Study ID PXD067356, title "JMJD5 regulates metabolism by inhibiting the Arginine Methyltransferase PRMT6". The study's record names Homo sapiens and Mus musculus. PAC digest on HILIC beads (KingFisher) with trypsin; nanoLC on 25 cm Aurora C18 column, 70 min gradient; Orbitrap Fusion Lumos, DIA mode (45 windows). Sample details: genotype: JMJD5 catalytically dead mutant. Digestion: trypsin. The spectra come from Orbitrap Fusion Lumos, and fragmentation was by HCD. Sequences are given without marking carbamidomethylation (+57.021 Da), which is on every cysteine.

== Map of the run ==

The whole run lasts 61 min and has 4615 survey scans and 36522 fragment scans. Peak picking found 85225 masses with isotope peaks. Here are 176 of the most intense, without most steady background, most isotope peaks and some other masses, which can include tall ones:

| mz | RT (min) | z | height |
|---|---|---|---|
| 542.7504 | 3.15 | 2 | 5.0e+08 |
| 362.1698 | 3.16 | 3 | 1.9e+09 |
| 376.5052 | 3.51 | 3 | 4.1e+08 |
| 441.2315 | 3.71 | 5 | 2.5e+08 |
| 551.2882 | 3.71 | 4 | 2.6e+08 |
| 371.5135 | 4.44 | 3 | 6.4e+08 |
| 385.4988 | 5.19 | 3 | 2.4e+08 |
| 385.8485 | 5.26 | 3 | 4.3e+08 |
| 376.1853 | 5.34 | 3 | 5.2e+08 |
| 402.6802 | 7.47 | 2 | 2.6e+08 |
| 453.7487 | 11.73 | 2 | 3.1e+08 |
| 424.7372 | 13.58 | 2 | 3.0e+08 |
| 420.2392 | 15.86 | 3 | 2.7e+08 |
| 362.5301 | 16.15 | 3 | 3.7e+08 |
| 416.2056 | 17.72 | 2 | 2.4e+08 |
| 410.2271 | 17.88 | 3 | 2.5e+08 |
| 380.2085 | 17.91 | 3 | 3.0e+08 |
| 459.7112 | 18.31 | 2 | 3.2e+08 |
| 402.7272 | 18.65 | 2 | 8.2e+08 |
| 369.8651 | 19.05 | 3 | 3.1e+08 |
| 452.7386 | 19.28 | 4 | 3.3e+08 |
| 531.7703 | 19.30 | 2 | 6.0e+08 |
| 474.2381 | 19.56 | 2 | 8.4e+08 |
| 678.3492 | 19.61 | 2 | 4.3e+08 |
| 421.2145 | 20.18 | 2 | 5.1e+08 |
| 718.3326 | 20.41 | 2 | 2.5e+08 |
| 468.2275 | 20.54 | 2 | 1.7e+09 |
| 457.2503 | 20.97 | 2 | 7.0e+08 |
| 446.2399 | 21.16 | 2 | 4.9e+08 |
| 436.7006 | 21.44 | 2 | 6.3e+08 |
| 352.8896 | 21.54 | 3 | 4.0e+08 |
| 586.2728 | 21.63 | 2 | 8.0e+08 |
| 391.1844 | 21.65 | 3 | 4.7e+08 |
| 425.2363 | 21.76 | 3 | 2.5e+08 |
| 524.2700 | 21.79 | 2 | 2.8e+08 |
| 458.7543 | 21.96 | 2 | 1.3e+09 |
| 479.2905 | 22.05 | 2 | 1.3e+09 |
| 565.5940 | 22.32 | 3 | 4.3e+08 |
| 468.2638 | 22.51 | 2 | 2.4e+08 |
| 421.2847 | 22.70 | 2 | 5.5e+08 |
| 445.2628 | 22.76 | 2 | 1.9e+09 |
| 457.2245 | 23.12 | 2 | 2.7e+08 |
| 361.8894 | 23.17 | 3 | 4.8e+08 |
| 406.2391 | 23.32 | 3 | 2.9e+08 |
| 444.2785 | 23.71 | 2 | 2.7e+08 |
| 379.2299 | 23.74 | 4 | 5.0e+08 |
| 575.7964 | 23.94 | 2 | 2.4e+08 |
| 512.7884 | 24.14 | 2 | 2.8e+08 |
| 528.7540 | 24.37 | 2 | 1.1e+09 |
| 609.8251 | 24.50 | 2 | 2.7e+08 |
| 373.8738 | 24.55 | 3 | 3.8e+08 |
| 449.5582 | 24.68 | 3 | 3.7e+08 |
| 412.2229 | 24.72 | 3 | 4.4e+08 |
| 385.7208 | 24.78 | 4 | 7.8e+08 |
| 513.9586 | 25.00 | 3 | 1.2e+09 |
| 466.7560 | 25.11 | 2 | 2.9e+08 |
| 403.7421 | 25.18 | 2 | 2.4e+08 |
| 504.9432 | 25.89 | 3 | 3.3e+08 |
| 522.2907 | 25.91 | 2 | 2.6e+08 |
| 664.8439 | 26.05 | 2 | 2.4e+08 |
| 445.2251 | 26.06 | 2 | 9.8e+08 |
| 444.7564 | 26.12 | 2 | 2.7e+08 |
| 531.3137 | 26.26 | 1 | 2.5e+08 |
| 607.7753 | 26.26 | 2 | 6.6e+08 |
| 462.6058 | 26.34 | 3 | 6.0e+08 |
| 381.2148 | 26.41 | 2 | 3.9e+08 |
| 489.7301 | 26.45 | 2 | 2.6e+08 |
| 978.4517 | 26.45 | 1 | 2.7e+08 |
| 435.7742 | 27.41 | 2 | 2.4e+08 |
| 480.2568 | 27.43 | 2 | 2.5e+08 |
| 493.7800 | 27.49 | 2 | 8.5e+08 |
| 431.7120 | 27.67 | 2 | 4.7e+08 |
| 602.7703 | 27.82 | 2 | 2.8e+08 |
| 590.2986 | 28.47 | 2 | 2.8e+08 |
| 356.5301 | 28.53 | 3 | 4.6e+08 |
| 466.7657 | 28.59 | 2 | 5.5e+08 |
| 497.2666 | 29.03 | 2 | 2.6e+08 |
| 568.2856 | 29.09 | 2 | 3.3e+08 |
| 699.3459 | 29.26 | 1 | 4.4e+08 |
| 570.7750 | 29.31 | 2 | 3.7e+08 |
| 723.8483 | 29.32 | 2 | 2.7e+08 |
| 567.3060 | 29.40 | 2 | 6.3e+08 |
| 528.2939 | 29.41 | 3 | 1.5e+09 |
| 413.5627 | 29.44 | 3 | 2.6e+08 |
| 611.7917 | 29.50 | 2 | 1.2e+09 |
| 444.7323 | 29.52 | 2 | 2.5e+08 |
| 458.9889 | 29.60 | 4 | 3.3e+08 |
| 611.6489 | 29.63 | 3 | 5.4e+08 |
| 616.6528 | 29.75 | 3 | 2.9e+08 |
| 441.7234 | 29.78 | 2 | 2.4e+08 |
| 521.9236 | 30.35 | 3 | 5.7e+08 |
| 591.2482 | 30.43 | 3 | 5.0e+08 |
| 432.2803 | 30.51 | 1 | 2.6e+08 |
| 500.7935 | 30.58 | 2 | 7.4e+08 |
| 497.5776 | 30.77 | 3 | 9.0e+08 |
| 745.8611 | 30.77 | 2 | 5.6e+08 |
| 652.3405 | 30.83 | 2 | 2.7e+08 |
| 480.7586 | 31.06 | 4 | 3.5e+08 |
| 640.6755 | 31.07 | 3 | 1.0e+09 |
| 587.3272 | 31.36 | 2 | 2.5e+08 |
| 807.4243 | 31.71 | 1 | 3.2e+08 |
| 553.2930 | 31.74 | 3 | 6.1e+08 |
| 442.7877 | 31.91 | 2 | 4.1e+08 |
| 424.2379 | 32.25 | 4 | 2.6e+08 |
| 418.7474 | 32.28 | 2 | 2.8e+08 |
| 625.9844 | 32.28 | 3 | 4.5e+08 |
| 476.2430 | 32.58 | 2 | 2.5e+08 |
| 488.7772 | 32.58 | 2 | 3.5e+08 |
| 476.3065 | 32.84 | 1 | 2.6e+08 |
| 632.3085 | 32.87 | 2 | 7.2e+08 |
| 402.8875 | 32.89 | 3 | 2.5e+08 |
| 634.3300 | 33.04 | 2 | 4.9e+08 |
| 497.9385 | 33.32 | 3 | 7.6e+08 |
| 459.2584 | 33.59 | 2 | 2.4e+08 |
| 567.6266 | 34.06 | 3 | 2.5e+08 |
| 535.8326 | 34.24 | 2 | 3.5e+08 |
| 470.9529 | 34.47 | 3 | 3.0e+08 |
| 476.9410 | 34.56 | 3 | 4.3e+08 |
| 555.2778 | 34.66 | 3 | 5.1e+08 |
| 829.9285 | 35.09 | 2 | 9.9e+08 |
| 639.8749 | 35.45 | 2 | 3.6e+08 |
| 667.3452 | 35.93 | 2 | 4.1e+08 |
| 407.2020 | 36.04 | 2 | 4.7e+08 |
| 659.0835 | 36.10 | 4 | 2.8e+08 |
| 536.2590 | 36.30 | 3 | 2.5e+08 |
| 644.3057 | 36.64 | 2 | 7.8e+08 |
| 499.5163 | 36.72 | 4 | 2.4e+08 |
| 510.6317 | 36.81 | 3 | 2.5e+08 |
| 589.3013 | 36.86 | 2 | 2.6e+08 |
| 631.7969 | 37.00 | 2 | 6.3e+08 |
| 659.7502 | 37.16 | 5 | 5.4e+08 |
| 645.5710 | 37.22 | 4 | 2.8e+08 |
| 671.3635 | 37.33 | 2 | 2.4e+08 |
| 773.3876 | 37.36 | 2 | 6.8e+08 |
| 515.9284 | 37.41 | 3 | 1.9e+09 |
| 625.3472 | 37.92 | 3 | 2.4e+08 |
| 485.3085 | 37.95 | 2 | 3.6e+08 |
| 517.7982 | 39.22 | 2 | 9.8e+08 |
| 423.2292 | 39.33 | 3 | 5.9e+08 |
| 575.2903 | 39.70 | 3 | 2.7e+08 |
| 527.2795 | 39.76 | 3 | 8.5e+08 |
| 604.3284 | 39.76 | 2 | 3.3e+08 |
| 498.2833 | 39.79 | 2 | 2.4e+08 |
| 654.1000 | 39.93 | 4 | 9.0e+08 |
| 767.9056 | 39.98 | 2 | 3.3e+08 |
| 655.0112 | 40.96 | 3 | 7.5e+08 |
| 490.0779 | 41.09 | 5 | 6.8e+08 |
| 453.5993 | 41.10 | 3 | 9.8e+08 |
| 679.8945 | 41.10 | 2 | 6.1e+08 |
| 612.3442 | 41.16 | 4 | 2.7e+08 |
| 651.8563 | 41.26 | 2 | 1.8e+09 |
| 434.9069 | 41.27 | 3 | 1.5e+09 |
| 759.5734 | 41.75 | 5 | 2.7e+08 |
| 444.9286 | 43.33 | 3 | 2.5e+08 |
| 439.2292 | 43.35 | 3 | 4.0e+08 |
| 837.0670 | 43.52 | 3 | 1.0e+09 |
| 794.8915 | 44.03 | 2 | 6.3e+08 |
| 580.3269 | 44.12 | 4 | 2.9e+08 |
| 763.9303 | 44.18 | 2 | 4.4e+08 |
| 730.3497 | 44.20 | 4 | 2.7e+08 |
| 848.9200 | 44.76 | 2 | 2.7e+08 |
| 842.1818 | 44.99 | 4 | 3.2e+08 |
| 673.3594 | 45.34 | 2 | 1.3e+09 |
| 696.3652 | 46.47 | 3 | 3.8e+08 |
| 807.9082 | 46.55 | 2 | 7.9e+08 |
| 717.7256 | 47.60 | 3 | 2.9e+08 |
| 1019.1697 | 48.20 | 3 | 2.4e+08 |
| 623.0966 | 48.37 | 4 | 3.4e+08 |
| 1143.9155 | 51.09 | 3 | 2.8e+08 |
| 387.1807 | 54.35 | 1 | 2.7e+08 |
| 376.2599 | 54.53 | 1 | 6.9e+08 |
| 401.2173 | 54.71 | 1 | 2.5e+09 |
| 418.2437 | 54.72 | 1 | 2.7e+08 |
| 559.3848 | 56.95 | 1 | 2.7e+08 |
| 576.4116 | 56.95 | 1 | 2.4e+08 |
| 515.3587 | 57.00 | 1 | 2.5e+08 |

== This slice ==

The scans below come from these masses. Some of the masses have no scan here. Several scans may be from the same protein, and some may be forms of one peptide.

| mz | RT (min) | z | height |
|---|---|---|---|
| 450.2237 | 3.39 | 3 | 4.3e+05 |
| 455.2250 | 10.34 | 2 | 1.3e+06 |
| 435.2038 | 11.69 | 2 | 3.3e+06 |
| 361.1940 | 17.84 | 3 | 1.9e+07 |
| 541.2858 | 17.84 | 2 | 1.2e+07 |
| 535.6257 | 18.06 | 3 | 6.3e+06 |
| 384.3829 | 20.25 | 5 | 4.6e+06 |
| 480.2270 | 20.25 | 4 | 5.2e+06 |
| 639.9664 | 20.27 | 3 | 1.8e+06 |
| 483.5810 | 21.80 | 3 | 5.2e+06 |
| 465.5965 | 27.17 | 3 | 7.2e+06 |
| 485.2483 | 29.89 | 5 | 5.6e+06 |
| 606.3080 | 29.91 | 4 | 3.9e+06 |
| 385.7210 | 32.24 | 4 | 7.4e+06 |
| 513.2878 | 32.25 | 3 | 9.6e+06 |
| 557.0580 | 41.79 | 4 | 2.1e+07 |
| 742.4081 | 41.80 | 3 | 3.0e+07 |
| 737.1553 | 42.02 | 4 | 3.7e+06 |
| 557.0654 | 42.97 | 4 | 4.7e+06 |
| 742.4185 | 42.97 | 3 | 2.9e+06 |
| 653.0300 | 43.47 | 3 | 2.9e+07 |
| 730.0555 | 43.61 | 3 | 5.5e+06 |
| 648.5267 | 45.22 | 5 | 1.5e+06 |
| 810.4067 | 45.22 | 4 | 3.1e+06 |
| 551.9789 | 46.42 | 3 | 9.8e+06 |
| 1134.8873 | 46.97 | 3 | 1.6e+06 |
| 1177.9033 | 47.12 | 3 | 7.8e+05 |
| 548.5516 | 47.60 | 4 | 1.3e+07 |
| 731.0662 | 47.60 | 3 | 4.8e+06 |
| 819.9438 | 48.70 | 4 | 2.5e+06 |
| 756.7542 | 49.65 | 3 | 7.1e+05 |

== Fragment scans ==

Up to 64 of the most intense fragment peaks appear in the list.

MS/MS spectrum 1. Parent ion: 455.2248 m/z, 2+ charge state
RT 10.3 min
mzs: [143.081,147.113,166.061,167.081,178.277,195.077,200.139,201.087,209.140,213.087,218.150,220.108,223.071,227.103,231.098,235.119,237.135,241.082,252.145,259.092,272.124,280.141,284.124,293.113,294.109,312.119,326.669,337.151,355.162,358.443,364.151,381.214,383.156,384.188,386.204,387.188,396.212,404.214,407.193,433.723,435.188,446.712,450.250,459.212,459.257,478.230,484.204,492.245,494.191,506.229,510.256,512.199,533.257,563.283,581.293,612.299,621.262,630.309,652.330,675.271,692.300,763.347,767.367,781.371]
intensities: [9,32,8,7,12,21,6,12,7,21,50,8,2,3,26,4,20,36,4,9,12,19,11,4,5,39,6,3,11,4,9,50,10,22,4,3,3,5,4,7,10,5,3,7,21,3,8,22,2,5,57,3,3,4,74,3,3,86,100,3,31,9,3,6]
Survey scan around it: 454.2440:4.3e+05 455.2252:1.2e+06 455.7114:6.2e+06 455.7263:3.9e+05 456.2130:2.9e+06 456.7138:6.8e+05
Peak annotations: 147.11 = y1 +K | 404.21 = y3 +QE | 533.26 = y4 +E | 630.31 = y5 +P | 767.37 = y6 +H | 384.19 = y6^2+ | 143.08 = b1 +(+43.01)-V | 280.14 = b2 +H | 386.20 = y3-H2O | 387.19 = y3-NH3 | 612.30 = y5-H2O | 252.15 = a2 | 446.71 = prec-NH3^2+ | 337.15 = internal PEQ-H2O | 355.16 = internal PEQ | 484.20 = internal PEQE
Rank 1: (+43.01)-VHPEQEK (confidence 0.85)
From: Protein FAM83D (FAM83D, Q9H4H8) (or a close relative)

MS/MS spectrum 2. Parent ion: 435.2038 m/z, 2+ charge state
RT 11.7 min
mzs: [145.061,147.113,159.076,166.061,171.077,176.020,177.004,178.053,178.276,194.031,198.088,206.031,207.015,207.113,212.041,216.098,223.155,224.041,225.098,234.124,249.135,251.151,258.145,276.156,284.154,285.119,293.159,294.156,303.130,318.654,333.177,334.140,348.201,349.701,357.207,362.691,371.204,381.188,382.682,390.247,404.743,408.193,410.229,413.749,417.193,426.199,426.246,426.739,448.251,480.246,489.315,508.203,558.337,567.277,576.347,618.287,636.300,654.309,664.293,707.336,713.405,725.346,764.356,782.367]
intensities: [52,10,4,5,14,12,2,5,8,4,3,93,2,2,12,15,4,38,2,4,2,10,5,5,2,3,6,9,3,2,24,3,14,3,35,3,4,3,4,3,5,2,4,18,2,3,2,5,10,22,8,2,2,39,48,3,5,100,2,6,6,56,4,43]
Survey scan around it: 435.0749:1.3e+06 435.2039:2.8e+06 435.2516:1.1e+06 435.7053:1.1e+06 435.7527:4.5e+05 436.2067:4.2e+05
Peak annotations: 147.11 = y1 +K | 276.16 = y2 +E | 333.18 = y3 +G | 480.25 = y4 +F | 567.28 = y5 +S | 654.31 = y6 +S | 725.35 = y7 +A | 782.37 = y8 +G | 145.06 = b2 +SG | 216.10 = b3 +A | 303.13 = b4 +S | 258.15 = y2-H2O | 636.30 = y6-H2O | 318.65 = y6-H2O^2+ | 707.34 = y7-H2O | 764.36 = y8-H2O | 382.68 = y8-H2O^2+ | 198.09 = b3-H2O | 285.12 = b4-H2O | 426.20 = prec-H2O^2+ | 159.08 = internal AS | 334.14 = internal FGE
Rank 1: SGASSFGEK (confidence 0.99)
From: Mediator of RNA polymerase II transcription subunit 16 (MED16, Q9Y2X0)

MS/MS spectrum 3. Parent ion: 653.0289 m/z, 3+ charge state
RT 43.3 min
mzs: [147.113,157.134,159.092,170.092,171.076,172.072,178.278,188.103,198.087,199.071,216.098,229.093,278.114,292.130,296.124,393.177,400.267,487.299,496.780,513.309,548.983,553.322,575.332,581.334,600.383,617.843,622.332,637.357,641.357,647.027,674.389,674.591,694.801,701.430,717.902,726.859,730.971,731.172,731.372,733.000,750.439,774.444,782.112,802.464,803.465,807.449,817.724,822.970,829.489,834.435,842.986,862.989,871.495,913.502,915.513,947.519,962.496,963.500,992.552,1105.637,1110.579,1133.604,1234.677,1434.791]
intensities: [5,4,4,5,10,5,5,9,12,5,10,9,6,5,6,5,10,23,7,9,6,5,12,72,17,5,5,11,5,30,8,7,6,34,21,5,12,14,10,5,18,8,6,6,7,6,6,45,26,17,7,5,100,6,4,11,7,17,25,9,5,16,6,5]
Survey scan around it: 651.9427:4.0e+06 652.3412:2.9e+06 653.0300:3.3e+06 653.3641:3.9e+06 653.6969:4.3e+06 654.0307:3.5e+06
Peak annotations: 147.11 = y1 +K | 400.27 = y3 +PR | 487.30 = y4 +S | 600.38 = y5 +L | 701.43 = y6 +T | 829.49 = y7 +Q | 992.55 = y8 +Y | 496.78 = y8^2+ | 1105.64 = y9 +I | 553.32 = y9^2+ | 1234.68 = y10 +E | 617.84 = y10^2+ | 674.39 = y11^2+ +L | 1434.79 = y12 +S | 717.90 = y12^2+ | 774.44 = y13^2+ +L | 822.97 = y14^2+ +P | 548.98 = y14^3+ | 871.50 = y15^2+ +P | 581.33 = y15^3+ | 216.10 = b2 +QS | 862.99 = y15-NH3^2+ | 198.09 = b2-H2O | 199.07 = b2-NH3 | 296.12 = b3-NH3 | 393.18 = b4-NH3 | 834.44 = b8-H2O | 947.52 = b9-H2O | 1110.58 = b10-H2O | 188.10 = a2 | 647.03 = prec-H2O^3+ | 292.13 = internal YQ | 637.36 = internal PPLSLE
Rank 1: QSPPLSLEIYQTLSPRK (confidence 0.99)
From: Stromal interaction molecule 2 (STIM2, Q9P246)

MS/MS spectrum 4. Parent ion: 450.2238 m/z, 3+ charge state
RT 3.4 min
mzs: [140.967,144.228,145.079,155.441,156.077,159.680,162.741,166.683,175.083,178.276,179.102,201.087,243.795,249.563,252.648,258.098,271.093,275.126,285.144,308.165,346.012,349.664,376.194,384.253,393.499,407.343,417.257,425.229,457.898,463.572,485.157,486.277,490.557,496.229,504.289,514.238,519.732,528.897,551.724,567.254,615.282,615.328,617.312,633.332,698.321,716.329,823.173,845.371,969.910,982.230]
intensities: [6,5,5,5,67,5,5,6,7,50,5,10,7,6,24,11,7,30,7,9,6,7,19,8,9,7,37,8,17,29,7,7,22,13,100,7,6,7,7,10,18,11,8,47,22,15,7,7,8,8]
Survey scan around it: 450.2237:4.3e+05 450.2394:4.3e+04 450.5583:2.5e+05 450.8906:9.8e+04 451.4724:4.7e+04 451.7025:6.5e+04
Peak annotations: 417.26 = y4 | 504.29 = y5 +S | 252.65 = y5^2+ | 633.33 = y6 +E | 514.24 = b5 | 615.28 = b6 +T | 716.33 = b7 +T | 845.37 = b8 +E | 486.28 = y5-H2O | 308.17 = y6-H2O^2+ | 496.23 = b5-H2O | 698.32 = b7-H2O | 349.66 = b7-H2O^2+
Rank 1: DGARNTTESGGRK (confidence 0.99)
From: Cysteine-rich PDZ-binding protein (CRIPT, Q9P021)

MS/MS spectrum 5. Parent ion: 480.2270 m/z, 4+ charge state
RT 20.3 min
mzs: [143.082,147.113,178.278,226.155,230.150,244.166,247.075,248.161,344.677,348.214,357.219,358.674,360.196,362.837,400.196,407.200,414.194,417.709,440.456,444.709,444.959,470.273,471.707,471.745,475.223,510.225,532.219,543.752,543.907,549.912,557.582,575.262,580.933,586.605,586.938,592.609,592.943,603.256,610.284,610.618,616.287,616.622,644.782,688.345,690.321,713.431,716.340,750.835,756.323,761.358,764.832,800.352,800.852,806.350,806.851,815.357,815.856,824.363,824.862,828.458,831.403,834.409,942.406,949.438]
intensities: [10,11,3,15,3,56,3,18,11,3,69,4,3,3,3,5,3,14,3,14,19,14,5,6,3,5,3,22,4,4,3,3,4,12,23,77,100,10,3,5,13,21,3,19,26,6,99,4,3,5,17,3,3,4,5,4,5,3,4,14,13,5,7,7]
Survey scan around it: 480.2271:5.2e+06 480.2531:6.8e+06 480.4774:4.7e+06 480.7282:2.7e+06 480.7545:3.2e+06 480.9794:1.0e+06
Peak annotations: 147.11 = y1 +K | 248.16 = y2 +T | 360.20 = y5^2+ +RWE | 834.41 = y6 +D | 417.71 = y6^2+ | 949.44 = y7 +D | 475.22 = y7^2+ | 543.75 = y8^2+ +H | 362.84 = y8^3+ | 644.78 = y10^2+ +SD | 592.61 = y14^3+ | 444.71 = y14^4+ | 616.29 = y15^3+ +A | 143.08 = b2 +AA | 557.58 = b14^3+ | 230.15 = y2-H2O | 690.32 = internal PRAYSD | 444.96 = y14^4+ iso1 | 592.94 = y14^3+ iso1 | 616.62 = y15^3+ iso1
Rank 1: AAPRAYSDHDDRWETK (confidence 0.99)
From: Coiled-coil domain-containing protein 9 (CCDC9, Q9Y3X0)
Further peaks fit a co-eluting peptide: MDERALPK/2 at m/z 480.25, with 244.17 = y2 | 247.08 = b2 | 532.22 = b4 | 603.26 = b5 | 713.43 = y6 | 716.34 = b6 | 828.46 = y7

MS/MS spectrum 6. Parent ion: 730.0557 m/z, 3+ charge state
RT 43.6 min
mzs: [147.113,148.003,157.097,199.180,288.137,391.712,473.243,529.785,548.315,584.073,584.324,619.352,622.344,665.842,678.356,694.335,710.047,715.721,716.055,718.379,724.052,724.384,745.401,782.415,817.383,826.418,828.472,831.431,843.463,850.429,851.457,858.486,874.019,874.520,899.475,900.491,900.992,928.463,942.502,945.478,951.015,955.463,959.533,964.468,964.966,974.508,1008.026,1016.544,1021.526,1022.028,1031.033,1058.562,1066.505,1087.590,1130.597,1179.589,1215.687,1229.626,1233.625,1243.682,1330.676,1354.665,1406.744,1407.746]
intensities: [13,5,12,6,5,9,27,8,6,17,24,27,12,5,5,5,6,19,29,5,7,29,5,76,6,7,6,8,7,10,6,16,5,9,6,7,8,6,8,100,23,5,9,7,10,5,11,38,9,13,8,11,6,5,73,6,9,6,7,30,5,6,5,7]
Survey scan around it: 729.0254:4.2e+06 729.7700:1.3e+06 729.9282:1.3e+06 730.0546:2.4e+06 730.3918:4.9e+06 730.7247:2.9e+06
Peak annotations: 147.11 = y1 +K | 548.32 = y5 | 619.35 = y6 +A | 782.42 = y7 +Y | 391.71 = y7^2+ | 945.48 = y8 +Y | 473.24 = y8^2+ | 1058.56 = y9 +I | 529.79 = y9^2+ | 1229.63 = y11 +GN | 1330.68 = y12 +T | 665.84 = y12^2+ | 900.49 = y16^2+ | 951.02 = y17^2+ +T | 157.10 = b1 +(+43.01)-L | 288.14 = b2 +M | 745.40 = b6 | 858.49 = b7 +I | 959.53 = b8 +T | 1130.60 = b10 +GN | 1243.68 = b11 +I | 622.34 = b11^2+ | 1406.74 = b12 +Y | 942.50 = b16^2+ | 1021.53 = b18^2+ +GT | 1008.03 = y18-NH3^2+ | 1215.69 = a11 | 724.05 = prec-H2O^3+ | 724.38 = prec-NH3^3+ | 900.99 = y16^2+ iso1 | 1022.03 = b18^2+ iso1 | 1407.75 = b12 iso1
Rank 1: (+43.01)-LMTVRTITGNIYYARSGTK (confidence 0.85)
From: Protein FAM83D (FAM83D, Q9H4H8)

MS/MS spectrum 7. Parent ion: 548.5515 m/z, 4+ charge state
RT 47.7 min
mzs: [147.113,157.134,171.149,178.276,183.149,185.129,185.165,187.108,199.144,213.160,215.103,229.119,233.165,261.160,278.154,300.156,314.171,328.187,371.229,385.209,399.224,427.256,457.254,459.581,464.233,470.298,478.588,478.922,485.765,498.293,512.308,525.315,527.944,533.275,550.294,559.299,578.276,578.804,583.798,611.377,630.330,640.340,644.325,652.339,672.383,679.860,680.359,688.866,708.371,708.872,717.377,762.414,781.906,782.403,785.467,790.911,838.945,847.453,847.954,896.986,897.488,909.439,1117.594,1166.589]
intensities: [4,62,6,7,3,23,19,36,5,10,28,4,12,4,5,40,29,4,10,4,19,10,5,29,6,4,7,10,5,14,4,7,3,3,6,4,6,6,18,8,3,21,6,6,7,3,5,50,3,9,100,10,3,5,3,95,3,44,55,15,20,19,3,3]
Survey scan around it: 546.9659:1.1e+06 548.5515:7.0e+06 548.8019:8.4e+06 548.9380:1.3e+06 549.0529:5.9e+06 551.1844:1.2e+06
Peak annotations: 147.11 = y1 +K | 278.15 = y2 +M | 464.23 = y3 +W | 578.28 = y4 +N | 909.44 = y7 +PPH | 533.28 = y8^2+ +R | 1166.59 = y9 +T | 583.80 = y9^2+ | 640.34 = y10^2+ +L | 688.87 = y11^2+ +P | 459.58 = y11^3+ | 717.38 = y12^2+ +G | 478.59 = y12^3+ | 790.91 = y13^2+ +F | 847.45 = y14^2+ +L | 896.99 = y15^2+ +V | 185.13 = b2 +AL | 300.16 = b3 +D | 399.22 = b4 +V | 498.29 = b5 +V | 611.38 = b6 +L | 679.86 = y11-H2O^2+ | 680.36 = y11-NH3^2+ | 708.37 = y12-H2O^2+ | 781.91 = y13-H2O^2+ | 782.40 = y13-NH3^2+ | 838.95 = y14-NH3^2+ | 157.13 = a2 | 371.23 = a4 | 470.30 = a5 | 171.15 = internal VV-CO | 185.17 = internal VL-CO | 187.11 = internal DV-CO | 199.14 = internal VV | 213.16 = internal VL | 215.10 = internal DV | 229.12 = internal LD | 233.17 = internal LF-CO | 261.16 = internal LF | 314.17 = internal DVV | 328.19 = internal LDV | 427.26 = internal LDVV | 478.92 = y12^3+ iso1 | 847.95 = y14^2+ iso1 | 897.49 = y15^2+ iso1
Rank 1: ALDVVLFGPLTRPPHNWMK (confidence 0.99)
From: Stromal interaction molecule 2 (STIM2, Q9P246)

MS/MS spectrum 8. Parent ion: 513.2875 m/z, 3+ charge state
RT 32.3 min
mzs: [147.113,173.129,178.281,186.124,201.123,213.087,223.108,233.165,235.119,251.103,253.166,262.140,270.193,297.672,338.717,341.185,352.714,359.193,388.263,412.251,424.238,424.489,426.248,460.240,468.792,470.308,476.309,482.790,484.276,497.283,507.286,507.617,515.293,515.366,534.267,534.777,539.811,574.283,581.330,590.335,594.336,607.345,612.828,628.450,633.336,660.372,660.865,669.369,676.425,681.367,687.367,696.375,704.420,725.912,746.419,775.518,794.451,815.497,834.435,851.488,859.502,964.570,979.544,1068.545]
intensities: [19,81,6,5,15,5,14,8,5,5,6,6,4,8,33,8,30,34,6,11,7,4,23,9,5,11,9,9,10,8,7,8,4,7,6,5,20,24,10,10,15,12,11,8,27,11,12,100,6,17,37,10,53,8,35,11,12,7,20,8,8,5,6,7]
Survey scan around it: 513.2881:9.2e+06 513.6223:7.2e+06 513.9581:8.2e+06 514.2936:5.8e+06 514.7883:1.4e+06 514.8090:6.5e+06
Peak annotations: 147.11 = y1 +K | 262.14 = y2 +D | 359.19 = y3 +P | 460.24 = y4 +T | 574.28 = y5 +N | 687.37 = y6 +L | 834.44 = y7 +F | 1068.55 = y9 +PH | 534.78 = y9^2+ | 612.83 = y10^2+ +R | 669.37 = y11^2+ +L | 725.91 = y12^2+ +L | 484.28 = y12^3+ | 201.12 = b2 +SL | 470.31 = b4 +LR | 704.42 = b6 +PH | 352.71 = b6^2+ | 851.49 = b7 +F | 426.25 = b7^2+ | 964.57 = b8 +L | 482.79 = b8^2+ | 539.81 = b9^2+ +N | 590.34 = b10^2+ +T | 696.38 = b12^2+ +PD | 341.19 = y3-H2O | 581.33 = b10-H2O^2+ | 173.13 = a2 | 676.43 = a6 | 507.29 = prec-H2O^3+ | 507.62 = prec-NH3^3+ | 213.09 = internal PD | 235.12 = internal PH | 270.19 = internal LR
Rank 1: SLLRPHFLNTPDK (confidence 0.99)
From: Mediator of RNA polymerase II transcription subunit 16 (MED16, Q9Y2X0)

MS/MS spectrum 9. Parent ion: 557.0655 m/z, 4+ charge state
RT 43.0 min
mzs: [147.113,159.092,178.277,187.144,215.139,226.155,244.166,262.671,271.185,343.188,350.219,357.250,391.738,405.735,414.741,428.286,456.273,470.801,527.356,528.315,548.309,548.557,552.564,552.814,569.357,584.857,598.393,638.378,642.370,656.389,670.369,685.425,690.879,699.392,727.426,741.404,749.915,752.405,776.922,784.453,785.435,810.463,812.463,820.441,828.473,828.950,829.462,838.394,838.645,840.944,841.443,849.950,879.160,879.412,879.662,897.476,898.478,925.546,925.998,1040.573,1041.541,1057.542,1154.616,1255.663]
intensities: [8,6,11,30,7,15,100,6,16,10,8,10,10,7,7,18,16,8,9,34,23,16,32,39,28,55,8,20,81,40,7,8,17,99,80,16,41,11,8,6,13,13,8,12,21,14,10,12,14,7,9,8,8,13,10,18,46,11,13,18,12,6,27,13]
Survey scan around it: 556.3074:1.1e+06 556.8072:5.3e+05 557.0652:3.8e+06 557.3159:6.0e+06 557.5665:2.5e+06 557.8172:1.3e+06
Peak annotations: 147.11 = y1 +K | 244.17 = y2 +P | 357.25 = y3 +L | 428.29 = y4 +A | 527.36 = y5 +V | 598.39 = y6 +A | 685.43 = y7 +S | 470.80 = y9^2+ +RV | 528.32 = y10^2+ +D | 584.86 = y11^2+ +L | 642.37 = y12^2+ +D | 699.39 = y13^2+ +N | 749.92 = y14^2+ +T | 785.44 = y15^2+ +A | 828.95 = y16^2+ +S | 343.19 = b2 +WR | 456.27 = b3 +I | 569.36 = b4 +L | 656.39 = b5 +S | 727.43 = b6 +A | 828.47 = b7 +T | 414.74 = b7^2+ | 1057.54 = b9 +ND | 849.95 = b15^2+ | 226.16 = y2-H2O | 690.88 = y13-NH3^2+ | 741.40 = y14-NH3^2+ | 776.92 = y15-NH3^2+ | 820.44 = y16-NH3^2+ | 638.38 = b5-H2O | 810.46 = b7-H2O | 405.74 = b7-H2O^2+ | 840.94 = b15-H2O^2+ | 841.44 = b15-NH3^2+ | 926.00 = b17-H2O^2+ | 552.56 = prec-H2O^4+ | 552.81 = prec-NH3^4+ | 159.09 = imm(W)
Rank 1: WRILSATNDLDRVSAVALPK (confidence 0.99)
From: Mediator of RNA polymerase II transcription subunit 16 (MED16, Q9Y2X0)

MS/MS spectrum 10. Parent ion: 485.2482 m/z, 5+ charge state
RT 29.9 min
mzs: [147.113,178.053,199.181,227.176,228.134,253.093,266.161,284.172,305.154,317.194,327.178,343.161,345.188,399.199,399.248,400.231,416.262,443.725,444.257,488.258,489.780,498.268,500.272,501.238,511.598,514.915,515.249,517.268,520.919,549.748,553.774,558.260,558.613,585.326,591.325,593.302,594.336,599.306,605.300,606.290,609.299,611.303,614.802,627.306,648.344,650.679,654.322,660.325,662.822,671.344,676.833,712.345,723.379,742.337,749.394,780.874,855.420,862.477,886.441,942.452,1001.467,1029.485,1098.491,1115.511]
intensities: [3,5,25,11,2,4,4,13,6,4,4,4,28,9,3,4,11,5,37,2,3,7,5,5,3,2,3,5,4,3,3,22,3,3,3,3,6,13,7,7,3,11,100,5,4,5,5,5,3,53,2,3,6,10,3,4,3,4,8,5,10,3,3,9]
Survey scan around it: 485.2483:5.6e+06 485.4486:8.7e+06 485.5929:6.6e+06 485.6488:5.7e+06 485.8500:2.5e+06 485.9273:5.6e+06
Peak annotations: 147.11 = y1 +K | 284.17 = y2 +H | 399.20 = y3 +D | 498.27 = y4 +V | 627.31 = y5 +E | 742.34 = y6 +D | 855.42 = y7 +L | 942.45 = y8 +S | 1029.49 = y9 +S | 515.25 = y9^2+ | 712.35 = y13^2+ | 780.87 = y14^2+ +H | 520.92 = y14^3+ | 558.61 = y15^3+ +L | 611.30 = y17^3+ +GT | 660.33 = y18^3+ +F | 345.19 = b3 +RST | 444.26 = b4 +V | 591.33 = b5 +F | 648.34 = b6 +G | 749.39 = b7 +T | 862.48 = b8 +L | 500.27 = b9^2+ +H | 585.33 = b11^2+ +VA | 599.31 = b17^3+ | 266.16 = y2-H2O | 609.30 = y5-H2O | 305.15 = y5-H2O^2+ | 327.18 = b3-H2O | 317.19 = a3 | 416.26 = a4
Rank 1: RSTVFGTLHVAHSSSLDEVDHK (confidence 0.99)
From: Stromal interaction molecule 2 (STIM2, Q9P246)
Further peaks fit a co-eluting peptide: ILLNDYEYRQK/3 at m/z 485.59, with 227.18 = b2 | 594.34 = y4 | 723.38 = y5 | 886.44 = y6 | 1001.47 = y7 | 1115.51 = y8

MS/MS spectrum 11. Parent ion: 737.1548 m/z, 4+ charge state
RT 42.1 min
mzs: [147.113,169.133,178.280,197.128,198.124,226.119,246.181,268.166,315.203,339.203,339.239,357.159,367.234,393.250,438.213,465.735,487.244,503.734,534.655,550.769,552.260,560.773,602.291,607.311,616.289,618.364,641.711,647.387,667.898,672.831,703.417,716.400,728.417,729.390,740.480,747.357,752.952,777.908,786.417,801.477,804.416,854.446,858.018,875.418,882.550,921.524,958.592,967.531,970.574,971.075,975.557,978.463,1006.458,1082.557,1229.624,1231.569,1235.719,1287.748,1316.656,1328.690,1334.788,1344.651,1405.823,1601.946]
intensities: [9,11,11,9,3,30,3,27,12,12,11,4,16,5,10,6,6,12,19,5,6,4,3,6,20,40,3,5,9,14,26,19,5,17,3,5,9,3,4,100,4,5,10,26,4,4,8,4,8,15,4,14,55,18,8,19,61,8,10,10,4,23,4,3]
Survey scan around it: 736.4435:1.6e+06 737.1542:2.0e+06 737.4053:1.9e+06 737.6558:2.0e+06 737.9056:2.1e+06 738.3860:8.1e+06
Peak annotations: 147.11 = y1 +K | 315.20 = y3 +PA | 882.55 = y8 | 1235.72 = y11 +PQQ | 618.36 = y11^2+ | 1334.79 = y12 +V | 667.90 = y12^2+ | 1405.82 = y13 +A | 703.42 = y13^2+ | 752.95 = y14^2+ +V | 1601.95 = y15 +P | 801.48 = y15^2+ | 534.66 = y15^3+ | 858.02 = y16^2+ +L | 970.57 = y18^2+ +PQ | 647.39 = y18^3+ | 487.24 = b4 | 747.36 = b6 +PY | 875.42 = b7 +Q | 438.21 = b7^2+ | 1006.46 = b8 +M | 503.73 = b8^2+ | 552.26 = b9^2+ +P | 1231.57 = b10 +Q | 616.29 = b10^2+ | 1344.65 = b11 +L | 672.83 = b11^2+ | 978.46 = a8 | 1316.66 = a11 | 169.13 = internal PV-CO | 197.13 = internal PV | 198.12 = internal PQ-CO | 226.12 = internal PQ | 268.17 = internal PVA | 339.20 = internal PQL | 357.16 = internal QMP | 367.23 = internal PVAV | 971.08 = y18^2+ iso1
Rank 1: MAQRPYQMPQLPVAVPQQGLRLQPAK (confidence 0.99)
From: Protein TANC2 (TANC2, Q9HCD6)

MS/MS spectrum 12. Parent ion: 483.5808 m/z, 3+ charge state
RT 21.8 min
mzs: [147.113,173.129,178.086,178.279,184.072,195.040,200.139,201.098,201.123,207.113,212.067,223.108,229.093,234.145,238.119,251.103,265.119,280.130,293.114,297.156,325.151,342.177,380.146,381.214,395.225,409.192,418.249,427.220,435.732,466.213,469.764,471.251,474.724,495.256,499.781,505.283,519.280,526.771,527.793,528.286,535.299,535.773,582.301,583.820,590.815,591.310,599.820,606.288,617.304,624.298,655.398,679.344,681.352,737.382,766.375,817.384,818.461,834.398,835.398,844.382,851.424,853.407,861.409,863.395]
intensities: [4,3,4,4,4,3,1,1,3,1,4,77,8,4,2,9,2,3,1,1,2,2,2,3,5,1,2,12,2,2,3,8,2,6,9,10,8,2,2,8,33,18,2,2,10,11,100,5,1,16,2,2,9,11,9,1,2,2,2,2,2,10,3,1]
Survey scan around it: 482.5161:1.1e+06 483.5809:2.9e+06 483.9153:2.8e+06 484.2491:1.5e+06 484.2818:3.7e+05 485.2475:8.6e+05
Peak annotations: 147.11 = y1 +K | 418.25 = y7^2+ | 499.78 = y8^2+ +Y | 535.30 = y9^2+ +A | 599.82 = y10^2+ +E | 681.35 = y11^2+ +Y | 251.10 = b2 +SY | 380.15 = b3 +E | 200.14 = y2-H2O | 201.12 = y2-NH3 | 655.40 = y6-NH3 | 818.46 = y7-NH3 | 590.82 = y10-H2O^2+ | 591.31 = y10-NH3^2+ | 223.11 = a2 | 265.12 = internal YE-CO | 293.11 = internal YE
Rank 1: SYEAYYARARAK (confidence 0.99)
From: Protein TANC2 (TANC2, Q9HCD6)

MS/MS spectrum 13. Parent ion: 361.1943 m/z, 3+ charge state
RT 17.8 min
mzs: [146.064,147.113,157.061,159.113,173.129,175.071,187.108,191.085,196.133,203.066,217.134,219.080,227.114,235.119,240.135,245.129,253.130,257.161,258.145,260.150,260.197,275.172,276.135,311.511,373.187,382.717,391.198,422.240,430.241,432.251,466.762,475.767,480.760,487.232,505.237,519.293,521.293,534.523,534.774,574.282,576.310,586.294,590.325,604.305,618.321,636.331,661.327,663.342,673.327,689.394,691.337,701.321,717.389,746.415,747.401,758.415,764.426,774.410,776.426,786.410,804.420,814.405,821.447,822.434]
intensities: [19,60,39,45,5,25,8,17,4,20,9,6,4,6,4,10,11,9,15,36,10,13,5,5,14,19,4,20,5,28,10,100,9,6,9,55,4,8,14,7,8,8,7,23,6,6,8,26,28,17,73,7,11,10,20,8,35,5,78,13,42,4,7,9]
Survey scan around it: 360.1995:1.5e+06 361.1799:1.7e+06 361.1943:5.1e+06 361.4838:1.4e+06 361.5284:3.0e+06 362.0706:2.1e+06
Peak annotations: 147.11 = y1 +K | 260.20 = y2 +L | 521.29 = y5 +SSS | 764.43 = y7 +SR | 382.72 = y7^2+ | 432.25 = y8^2+ +V | 475.77 = y9^2+ +S | 219.08 = b2 +MS | 746.42 = y7-H2O | 747.40 = y7-NH3 | 466.76 = y9-H2O^2+ | 191.09 = a2 | 430.24 = internal SVSR
Rank 1: MSVSRSSSLK (confidence 0.99)
From: Protein FAM83D (FAM83D, Q9H4H8)

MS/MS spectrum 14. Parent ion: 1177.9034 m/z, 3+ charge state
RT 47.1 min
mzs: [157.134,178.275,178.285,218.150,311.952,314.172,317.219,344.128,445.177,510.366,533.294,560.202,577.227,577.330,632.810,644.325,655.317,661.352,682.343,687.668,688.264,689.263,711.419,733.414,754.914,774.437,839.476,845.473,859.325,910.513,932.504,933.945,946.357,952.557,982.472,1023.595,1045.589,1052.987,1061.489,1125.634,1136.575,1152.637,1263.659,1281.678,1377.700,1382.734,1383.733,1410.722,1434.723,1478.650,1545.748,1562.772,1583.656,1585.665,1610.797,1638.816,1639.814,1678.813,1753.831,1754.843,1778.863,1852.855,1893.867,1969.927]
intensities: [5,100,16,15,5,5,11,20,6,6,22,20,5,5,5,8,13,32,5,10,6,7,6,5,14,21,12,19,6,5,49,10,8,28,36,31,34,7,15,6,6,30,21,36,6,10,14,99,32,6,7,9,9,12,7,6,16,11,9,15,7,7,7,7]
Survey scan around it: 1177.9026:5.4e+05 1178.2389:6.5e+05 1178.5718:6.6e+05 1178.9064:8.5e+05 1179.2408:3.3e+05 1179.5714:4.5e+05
Peak annotations: 218.15 = y2 +AK | 317.22 = y3 +V | 533.29 = y5 +SE | 661.35 = y6 +Q | 774.44 = y7 +I | 845.47 = y8 +A | 932.50 = y9 +S | 1045.59 = y10 +L | 1263.66 = y12 +SM | 1377.70 = y13 +N | 1434.72 = y14 +G | 1562.77 = y15 +Q | 1778.86 = y17 +TD | 1061.49 = y20^2+ +PMD | 314.17 = b3 +IAE | 711.42 = b6 +LQR | 839.48 = b7 +Q | 952.56 = b8 +L | 1023.60 = b9 +A | 1152.64 = b10 +E | 1281.68 = b11 +E | 1410.72 = b12 +E | 1638.82 = b14 +PM | 1753.83 = b15 +D | 1969.93 = b17 +TD | 644.33 = y6-NH3 | 1545.75 = y15-NH3 | 1052.99 = y20-NH3^2+ | 157.13 = a2 | 1382.73 = a12 | 344.13 = internal PMD | 445.18 = internal PMDT | 560.20 = internal PMDTD | 688.26 = internal PMDTDQ | 1383.73 = a12 iso1 | 1754.84 = b15 iso1
Rank 1: IAELQRQLAEEEPMDTDQGNSMLSAIQSEVAK (confidence 0.99)
From: Ubiquitin carboxyl-terminal hydrolase isozyme L5 (UCHL5, Q9Y5K5)

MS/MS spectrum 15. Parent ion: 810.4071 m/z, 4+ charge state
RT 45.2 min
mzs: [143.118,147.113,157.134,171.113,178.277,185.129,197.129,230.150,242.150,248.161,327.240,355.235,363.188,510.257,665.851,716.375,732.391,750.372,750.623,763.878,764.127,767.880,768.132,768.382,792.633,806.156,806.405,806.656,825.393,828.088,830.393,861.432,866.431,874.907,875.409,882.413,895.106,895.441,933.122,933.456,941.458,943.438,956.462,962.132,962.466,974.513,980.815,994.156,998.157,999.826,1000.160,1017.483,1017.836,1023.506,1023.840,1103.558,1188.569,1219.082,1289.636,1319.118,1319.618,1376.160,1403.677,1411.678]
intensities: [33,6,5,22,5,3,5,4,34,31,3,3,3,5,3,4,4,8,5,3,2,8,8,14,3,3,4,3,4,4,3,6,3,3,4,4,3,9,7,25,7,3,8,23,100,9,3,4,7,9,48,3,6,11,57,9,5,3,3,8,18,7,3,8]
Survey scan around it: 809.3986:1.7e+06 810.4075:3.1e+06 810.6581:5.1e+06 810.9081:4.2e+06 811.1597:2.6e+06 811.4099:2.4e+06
Peak annotations: 147.11 = y1 +K | 248.16 = y2 +T | 363.19 = y3 +D | 510.26 = y4 +F | 874.91 = y14^2+ | 943.44 = y15^2+ +H | 895.11 = y22^3+ | 933.12 = y23^3+ +N | 962.13 = y24^3+ +S | 999.83 = y25^3+ +L | 1023.51 = y26^3+ +A | 767.88 = y26^4+ | 171.11 = b2 +GL | 242.15 = b3 +A | 355.24 = b4 +L | 230.15 = y2-H2O | 1289.64 = y21-H2O^2+ | 143.12 = a2 | 327.24 = a4 | 806.16 = prec-NH3^4+ | 768.13 = y26^4+ iso1 | 768.38 = y26^4+ iso2 | 806.41 = prec-NH3^4+ iso1 | 806.66 = prec-NH3^4+ iso2 | 875.41 = y14^2+ iso1 | 895.44 = y22^3+ iso1
Rank 1: GLALSNSDVIRQVHNSFARQQMFEFDTK (confidence 0.90)
From: Ubiquitin carboxyl-terminal hydrolase isozyme L5 (UCHL5, Q9Y5K5)

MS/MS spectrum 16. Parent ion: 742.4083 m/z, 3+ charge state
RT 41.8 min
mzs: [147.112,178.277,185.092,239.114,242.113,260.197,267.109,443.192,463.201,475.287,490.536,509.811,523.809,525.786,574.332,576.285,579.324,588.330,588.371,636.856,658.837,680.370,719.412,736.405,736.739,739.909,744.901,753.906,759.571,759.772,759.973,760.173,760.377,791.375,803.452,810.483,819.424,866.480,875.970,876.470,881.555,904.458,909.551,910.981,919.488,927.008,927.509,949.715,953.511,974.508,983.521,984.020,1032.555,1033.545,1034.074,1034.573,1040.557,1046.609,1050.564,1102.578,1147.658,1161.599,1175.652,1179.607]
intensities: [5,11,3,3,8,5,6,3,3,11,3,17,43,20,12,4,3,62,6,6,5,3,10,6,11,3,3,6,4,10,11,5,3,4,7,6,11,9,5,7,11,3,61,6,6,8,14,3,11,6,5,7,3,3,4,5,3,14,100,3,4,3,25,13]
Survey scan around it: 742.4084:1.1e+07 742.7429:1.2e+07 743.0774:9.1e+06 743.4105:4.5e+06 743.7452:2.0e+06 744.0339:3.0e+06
Peak annotations: 147.11 = y1 +K | 260.20 = y2 +L | 475.29 = y4 +SQ | 588.37 = y5 +I | 719.41 = y6 +M | 866.48 = y7 +F | 953.51 = y8 +S | 1050.56 = y9 +P | 525.79 = y9^2+ | 1179.61 = y10 +E | 658.84 = y11^2+ +H | 927.01 = y16^2+ | 1034.07 = y18^2+ +TL | 810.48 = b8 | 909.55 = b9 +V | 1046.61 = b10 +H | 523.81 = b10^2+ | 1175.65 = b11 +E | 588.33 = b11^2+ | 636.86 = b12^2+ +P | 680.37 = b13^2+ +S | 753.91 = b14^2+ +F | 819.42 = b15^2+ +M | 875.97 = b16^2+ +I | 919.49 = b17^2+ +S | 983.52 = b18^2+ +Q | 1032.56 = y9-H2O | 1033.55 = y9-NH3 | 1161.60 = y10-H2O | 242.11 = b3-H2O | 579.32 = b11-H2O^2+ | 744.90 = b14-H2O^2+ | 974.51 = b18-H2O^2+ | 881.56 = a9 | 1147.66 = a11 | 736.41 = prec-H2O^3+ | 736.74 = prec-NH3^3+ | 185.09 = internal PS | 239.11 = internal HE-CO | 267.11 = internal HE | 463.20 = internal PSFM | 576.29 = internal PSFMI | 876.47 = b16^2+ iso1 | 927.51 = y16^2+ iso1 | 984.02 = b18^2+ iso1 | 1034.57 = y18^2+ iso1
Rank 1: GTTLPRIAVHEPSFMISQLK (confidence 0.99)
From: Stromal interaction molecule 2 (STIM2, Q9P246)

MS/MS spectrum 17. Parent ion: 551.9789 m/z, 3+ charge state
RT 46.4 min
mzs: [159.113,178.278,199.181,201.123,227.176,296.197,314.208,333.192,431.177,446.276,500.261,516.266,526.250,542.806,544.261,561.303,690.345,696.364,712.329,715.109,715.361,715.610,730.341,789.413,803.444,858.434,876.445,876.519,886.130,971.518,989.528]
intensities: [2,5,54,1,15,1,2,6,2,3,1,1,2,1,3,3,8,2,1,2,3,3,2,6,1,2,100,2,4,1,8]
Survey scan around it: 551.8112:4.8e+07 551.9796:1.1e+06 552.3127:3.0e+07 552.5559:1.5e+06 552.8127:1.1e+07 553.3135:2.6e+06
Peak annotations: 333.19 = y5^2+ | 446.28 = y7^2+ +LI | 876.45 = b8 | 989.53 = b9 +I | 858.43 = b8-H2O | 971.52 = b9-H2O | 542.81 = b10-H2O^2+
Rank 1: AFSNKNTLIIYLEK (confidence 0.55)
From: Complement C3 (C3, P01027, Mus musculus), if the peptide is right
Further peaks fit a co-eluting peptide: LISVEDLWK/2 at m/z 551.81, with 227.18 = b2 | 314.21 = b3 | 561.30 = y4 | 690.35 = y5 | 789.41 = y6

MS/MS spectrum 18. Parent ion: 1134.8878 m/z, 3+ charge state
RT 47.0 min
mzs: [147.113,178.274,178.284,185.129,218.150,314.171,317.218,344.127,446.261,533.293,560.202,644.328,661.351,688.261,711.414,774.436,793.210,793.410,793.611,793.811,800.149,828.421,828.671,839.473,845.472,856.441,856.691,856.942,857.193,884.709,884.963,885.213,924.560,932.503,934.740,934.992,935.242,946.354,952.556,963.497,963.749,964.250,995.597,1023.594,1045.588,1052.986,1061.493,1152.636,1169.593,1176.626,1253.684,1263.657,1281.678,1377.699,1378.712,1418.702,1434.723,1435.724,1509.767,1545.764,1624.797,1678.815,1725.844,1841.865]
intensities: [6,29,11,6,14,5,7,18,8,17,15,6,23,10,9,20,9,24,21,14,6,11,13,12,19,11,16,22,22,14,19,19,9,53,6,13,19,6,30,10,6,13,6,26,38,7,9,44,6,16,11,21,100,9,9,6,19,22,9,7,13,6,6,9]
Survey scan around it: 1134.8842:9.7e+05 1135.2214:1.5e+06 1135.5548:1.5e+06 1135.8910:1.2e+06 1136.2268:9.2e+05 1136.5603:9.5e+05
Peak annotations: 147.11 = y1 +K | 218.15 = y2 +A | 317.22 = y3 +V | 446.26 = y4 +E | 533.29 = y5 +S | 661.35 = y6 +Q | 774.44 = y7 +I | 845.47 = y8 +A | 932.50 = y9 +S | 1045.59 = y10 +L | 1176.63 = y11 +M | 1263.66 = y12 +S | 1377.70 = y13 +N | 1434.72 = y14 +G | 1061.49 = y20^2+ | 185.13 = b2 +IA | 314.17 = b3 +E | 711.41 = b6 +LQR | 839.47 = b7 +Q | 952.56 = b8 +L | 1023.59 = b9 +A | 1152.64 = b10 +E | 1281.68 = b11 +E | 1509.77 = b13 +PM | 1624.80 = b14 +D | 1725.84 = b15 +T | 644.33 = y6-NH3 | 1545.76 = y15-NH3 | 1052.99 = y20-NH3^2+ | 924.56 = a8 | 995.60 = a9 | 1253.68 = a11 | 344.13 = internal PMD | 560.20 = internal PMDTD | 688.26 = internal PMDTDQ | 1378.71 = y13 iso1 | 1435.72 = y14 iso1
Rank 1: IAELQRQLAEEPMDTDQGNSMLSAIQSEVAK (confidence 0.99)
From: a variant or close relative of Ubiquitin carboxyl-terminal hydrolase isozyme L5 (UCHL5, Q9Y5K5)

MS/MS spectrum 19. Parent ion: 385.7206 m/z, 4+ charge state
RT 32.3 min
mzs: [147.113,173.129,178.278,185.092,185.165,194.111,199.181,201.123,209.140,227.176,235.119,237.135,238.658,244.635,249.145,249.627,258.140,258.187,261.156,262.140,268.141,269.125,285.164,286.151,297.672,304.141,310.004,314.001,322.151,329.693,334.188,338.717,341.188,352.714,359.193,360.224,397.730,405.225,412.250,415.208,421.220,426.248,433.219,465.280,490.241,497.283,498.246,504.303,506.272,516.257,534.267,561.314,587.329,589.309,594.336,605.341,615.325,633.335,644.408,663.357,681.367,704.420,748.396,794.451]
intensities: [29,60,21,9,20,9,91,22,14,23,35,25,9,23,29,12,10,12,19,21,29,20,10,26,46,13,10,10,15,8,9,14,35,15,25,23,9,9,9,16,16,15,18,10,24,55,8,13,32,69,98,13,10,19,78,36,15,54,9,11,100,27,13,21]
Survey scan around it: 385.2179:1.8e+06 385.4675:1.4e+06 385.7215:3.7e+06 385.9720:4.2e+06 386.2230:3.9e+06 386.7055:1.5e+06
Peak annotations: 147.11 = y1 +K | 262.14 = y2 +D | 359.19 = y3 +P | 201.12 = b2 +SL | 704.42 = b6 | 352.71 = b6^2+ | 426.25 = b7^2+ +F | 173.13 = a2
Rank 1: SLLRPHFLNTPDK via the M+2 peak (confidence 0.50)
From: Mediator of RNA polymerase II transcription subunit 16 (MED16, Q9Y2X0), if the peptide is right

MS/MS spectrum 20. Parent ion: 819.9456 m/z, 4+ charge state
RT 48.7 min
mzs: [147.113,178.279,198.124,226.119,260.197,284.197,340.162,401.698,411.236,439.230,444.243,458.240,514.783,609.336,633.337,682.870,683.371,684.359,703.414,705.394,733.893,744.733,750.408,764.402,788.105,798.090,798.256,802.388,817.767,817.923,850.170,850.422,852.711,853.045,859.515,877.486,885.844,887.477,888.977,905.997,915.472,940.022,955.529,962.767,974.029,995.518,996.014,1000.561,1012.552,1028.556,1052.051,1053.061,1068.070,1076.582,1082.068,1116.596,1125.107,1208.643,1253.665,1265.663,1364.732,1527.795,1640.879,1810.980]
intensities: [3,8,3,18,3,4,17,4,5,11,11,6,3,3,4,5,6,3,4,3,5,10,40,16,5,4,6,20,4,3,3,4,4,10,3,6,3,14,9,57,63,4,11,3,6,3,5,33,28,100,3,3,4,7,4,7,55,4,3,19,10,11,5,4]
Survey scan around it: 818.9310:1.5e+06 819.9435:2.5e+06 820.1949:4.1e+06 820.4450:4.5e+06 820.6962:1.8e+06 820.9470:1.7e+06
Peak annotations: 147.11 = y1 +K | 260.20 = y2 +I | 703.41 = y6 | 859.52 = y7 +R | 1208.64 = y10 +GYE | 1265.66 = y11 +G | 633.34 = y11^2+ | 1364.73 = y12 +V | 682.87 = y12^2+ | 1527.80 = y13 +Y | 764.40 = y13^2+ | 1640.88 = y14 +L | 877.49 = y15^2+ +L | 1810.98 = y16 +G | 906.00 = y16^2+ | 955.53 = y17^2+ +V | 1012.55 = y18^2+ +N | 1076.58 = y19^2+ +Q | 1125.11 = y20^2+ +P | 750.41 = y20^3+ | 788.11 = y21^3+ +L | 802.39 = b8 | 401.70 = b8^2+ | 915.47 = b9 +L | 458.24 = b9^2+ | 1028.56 = b10 +L | 514.78 = b10^2+ | 1253.67 = b12 +PQ | 684.36 = b13^2+ +N | 733.89 = b14^2+ +V | 1068.07 = y19-NH3^2+ | 1116.60 = y20-NH3^2+ | 887.48 = a9 | 1000.56 = a10 | 198.12 = internal PQ-CO | 226.12 = internal PQ | 284.20 = internal GLL | 340.16 = internal PQN | 439.23 = internal PQNV | 609.34 = internal PQNVGL | 683.37 = y12^2+ iso1
Rank 1: ITRMGGEGLLPQNVGLLYVGGYERPFAQIK (confidence 0.99)
From: mRNA-capping enzyme (RNGTT, O60942)

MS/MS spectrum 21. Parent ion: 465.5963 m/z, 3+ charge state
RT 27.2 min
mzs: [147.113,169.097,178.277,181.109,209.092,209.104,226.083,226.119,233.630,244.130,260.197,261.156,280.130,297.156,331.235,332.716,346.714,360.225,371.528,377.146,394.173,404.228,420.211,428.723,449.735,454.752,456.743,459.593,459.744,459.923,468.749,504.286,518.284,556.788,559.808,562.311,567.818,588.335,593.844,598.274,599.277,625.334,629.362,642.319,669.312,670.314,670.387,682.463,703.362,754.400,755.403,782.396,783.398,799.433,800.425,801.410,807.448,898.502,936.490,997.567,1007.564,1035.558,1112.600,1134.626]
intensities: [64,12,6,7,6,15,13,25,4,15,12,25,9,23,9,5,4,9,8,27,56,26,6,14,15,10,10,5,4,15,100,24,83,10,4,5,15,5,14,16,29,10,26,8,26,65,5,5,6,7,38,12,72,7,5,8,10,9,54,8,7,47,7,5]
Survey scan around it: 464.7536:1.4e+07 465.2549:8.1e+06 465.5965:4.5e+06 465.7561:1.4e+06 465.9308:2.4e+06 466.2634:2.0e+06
Peak annotations: 147.11 = y1 +K | 261.16 = y2 +N | 360.23 = y3 +V | 588.34 = y5 +EV | 703.36 = y6 +D | 593.84 = y10^2+ | 629.36 = y11^2+ +A | 209.10 = b2 +HA | 233.63 = b4^2+ +TR | 346.71 = b6^2+ +II | 807.45 = b7 +D | 404.23 = b7^2+ | 936.49 = b8 +E | 468.75 = b8^2+ | 1035.56 = b9 +V | 518.28 = b9^2+ | 1134.63 = b10 +V | 567.82 = b10^2+ | 244.13 = y2-NH3 | 562.31 = b5-NH3 | 459.74 = b8-H2O^2+ | 181.11 = a2 | 1007.56 = a9 | 459.59 = prec-H2O^3+ | 459.92 = prec-NH3^3+
Rank 1: HATRIIDEVVNK (confidence 0.99)
From: BAG family molecular chaperone regulator 2 (BAG2, O95816)

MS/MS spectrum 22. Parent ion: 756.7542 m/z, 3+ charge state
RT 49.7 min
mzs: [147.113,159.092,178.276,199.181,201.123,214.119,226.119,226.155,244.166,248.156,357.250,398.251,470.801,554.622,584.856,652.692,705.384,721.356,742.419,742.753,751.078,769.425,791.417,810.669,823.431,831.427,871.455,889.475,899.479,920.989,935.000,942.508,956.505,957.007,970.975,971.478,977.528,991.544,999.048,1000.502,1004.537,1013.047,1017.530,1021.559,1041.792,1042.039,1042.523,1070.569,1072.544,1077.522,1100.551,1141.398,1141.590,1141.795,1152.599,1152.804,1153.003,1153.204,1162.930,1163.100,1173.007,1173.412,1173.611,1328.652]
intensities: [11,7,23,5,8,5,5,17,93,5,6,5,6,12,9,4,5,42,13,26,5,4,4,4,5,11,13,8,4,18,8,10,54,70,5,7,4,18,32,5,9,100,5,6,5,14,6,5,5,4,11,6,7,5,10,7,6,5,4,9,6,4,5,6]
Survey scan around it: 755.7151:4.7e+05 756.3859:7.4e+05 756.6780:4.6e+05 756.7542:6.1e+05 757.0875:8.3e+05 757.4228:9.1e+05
Peak annotations: -
Rank 1: no peptide assigned

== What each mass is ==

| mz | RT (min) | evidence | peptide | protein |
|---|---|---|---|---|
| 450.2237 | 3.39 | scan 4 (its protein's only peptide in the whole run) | DGARNTTESGGRK | CRIPT (rests on one peptide) |
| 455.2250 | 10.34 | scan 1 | (+43.01)-VHPEQEK | FAM83D (or a close relative) |
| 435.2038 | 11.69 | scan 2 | SGASSFGEK | MED16 |
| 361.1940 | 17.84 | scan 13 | MSVSRSSSLK | FAM83D |
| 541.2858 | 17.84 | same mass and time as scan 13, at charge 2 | MSVSRSSSLK | FAM83D |
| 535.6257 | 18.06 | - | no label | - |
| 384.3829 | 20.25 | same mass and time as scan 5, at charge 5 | AAPRAYSDHDDRWETK | CCDC9 |
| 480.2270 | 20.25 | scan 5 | AAPRAYSDHDDRWETK | CCDC9 |
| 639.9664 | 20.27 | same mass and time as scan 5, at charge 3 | AAPRAYSDHDDRWETK | CCDC9 |
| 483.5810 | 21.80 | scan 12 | SYEAYYARARAK | TANC2 |
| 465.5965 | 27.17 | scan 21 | HATRIIDEVVNK | BAG2 |
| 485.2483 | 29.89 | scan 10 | RSTVFGTLHVAHSSSLDEVDHK | STIM2 |
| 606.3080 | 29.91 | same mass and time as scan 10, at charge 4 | RSTVFGTLHVAHSSSLDEVDHK | STIM2 |
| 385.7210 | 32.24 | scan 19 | SLLRPHFLNTPDK via the M+2 peak (uncertain) | MED16, if the peptide is right |
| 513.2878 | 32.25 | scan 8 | SLLRPHFLNTPDK | MED16 |
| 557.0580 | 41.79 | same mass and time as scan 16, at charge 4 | GTTLPRIAVHEPSFMISQLK | STIM2 |
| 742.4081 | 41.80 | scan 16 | GTTLPRIAVHEPSFMISQLK | STIM2 |
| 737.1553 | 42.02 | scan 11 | MAQRPYQMPQLPVAVPQQGLRLQPAK | TANC2 |
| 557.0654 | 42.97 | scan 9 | WRILSATNDLDRVSAVALPK | MED16 |
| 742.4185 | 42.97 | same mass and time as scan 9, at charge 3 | WRILSATNDLDRVSAVALPK | MED16 |
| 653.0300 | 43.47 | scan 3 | QSPPLSLEIYQTLSPRK | STIM2 |
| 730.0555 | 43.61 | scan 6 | (+43.01)-LMTVRTITGNIYYARSGTK | FAM83D |
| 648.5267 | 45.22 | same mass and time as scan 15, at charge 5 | GLALSNSDVIRQVHNSFARQQMFEFDTK | UCHL5 |
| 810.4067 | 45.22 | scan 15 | GLALSNSDVIRQVHNSFARQQMFEFDTK | UCHL5 |
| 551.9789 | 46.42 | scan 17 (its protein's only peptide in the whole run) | AFSNKNTLIIYLEK (uncertain) | C3, if the peptide is right (rests on one peptide) |
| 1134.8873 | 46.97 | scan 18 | IAELQRQLAEEPMDTDQGNSMLSAIQSEVAK | a variant or close relative of UCHL5 |
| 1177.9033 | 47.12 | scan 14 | IAELQRQLAEEEPMDTDQGNSMLSAIQSEVAK | UCHL5 |
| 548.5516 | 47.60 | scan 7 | ALDVVLFGPLTRPPHNWMK | STIM2 |
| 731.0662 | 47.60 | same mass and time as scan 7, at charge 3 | ALDVVLFGPLTRPPHNWMK | STIM2 |
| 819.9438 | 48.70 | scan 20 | ITRMGGEGLLPQNVGLLYVGGYERPFAQIK | RNGTT |
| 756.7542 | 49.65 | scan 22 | no label | - |

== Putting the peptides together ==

- Scans 1, 6 and 13: 3 peptides of Protein FAM83D (FAM83D, Q9H4H8). These scans cover residues 211-236 and 467-476 of its 585 residues. 1 of the peptides could also come from a close relative.
- Scans 2, 8 and 9: 3 peptides of Mediator of RNA polymerase II transcription subunit 16 (MED16, Q9Y2X0). These scans cover residues 150-158, 339-358 and 562-574 of its 877 residues. Scan 19 may belong here too.
- Scans 3, 7, 10 and 16: 4 peptides of Stromal interaction molecule 2 (STIM2, Q9P246). These scans cover residues 165-184, 198-216, 391-412 and 608-624 of its 746 residues.
- Scans 11 and 12: 2 peptides of Protein TANC2 (TANC2, Q9HCD6). These scans cover residues 1324-1335 and 1584-1609 of its 1990 residues.
- Scans 14, 15 and 18: 3 peptides of Ubiquitin carboxyl-terminal hydrolase isozyme L5 (UCHL5, Q9Y5K5) or of its close relatives.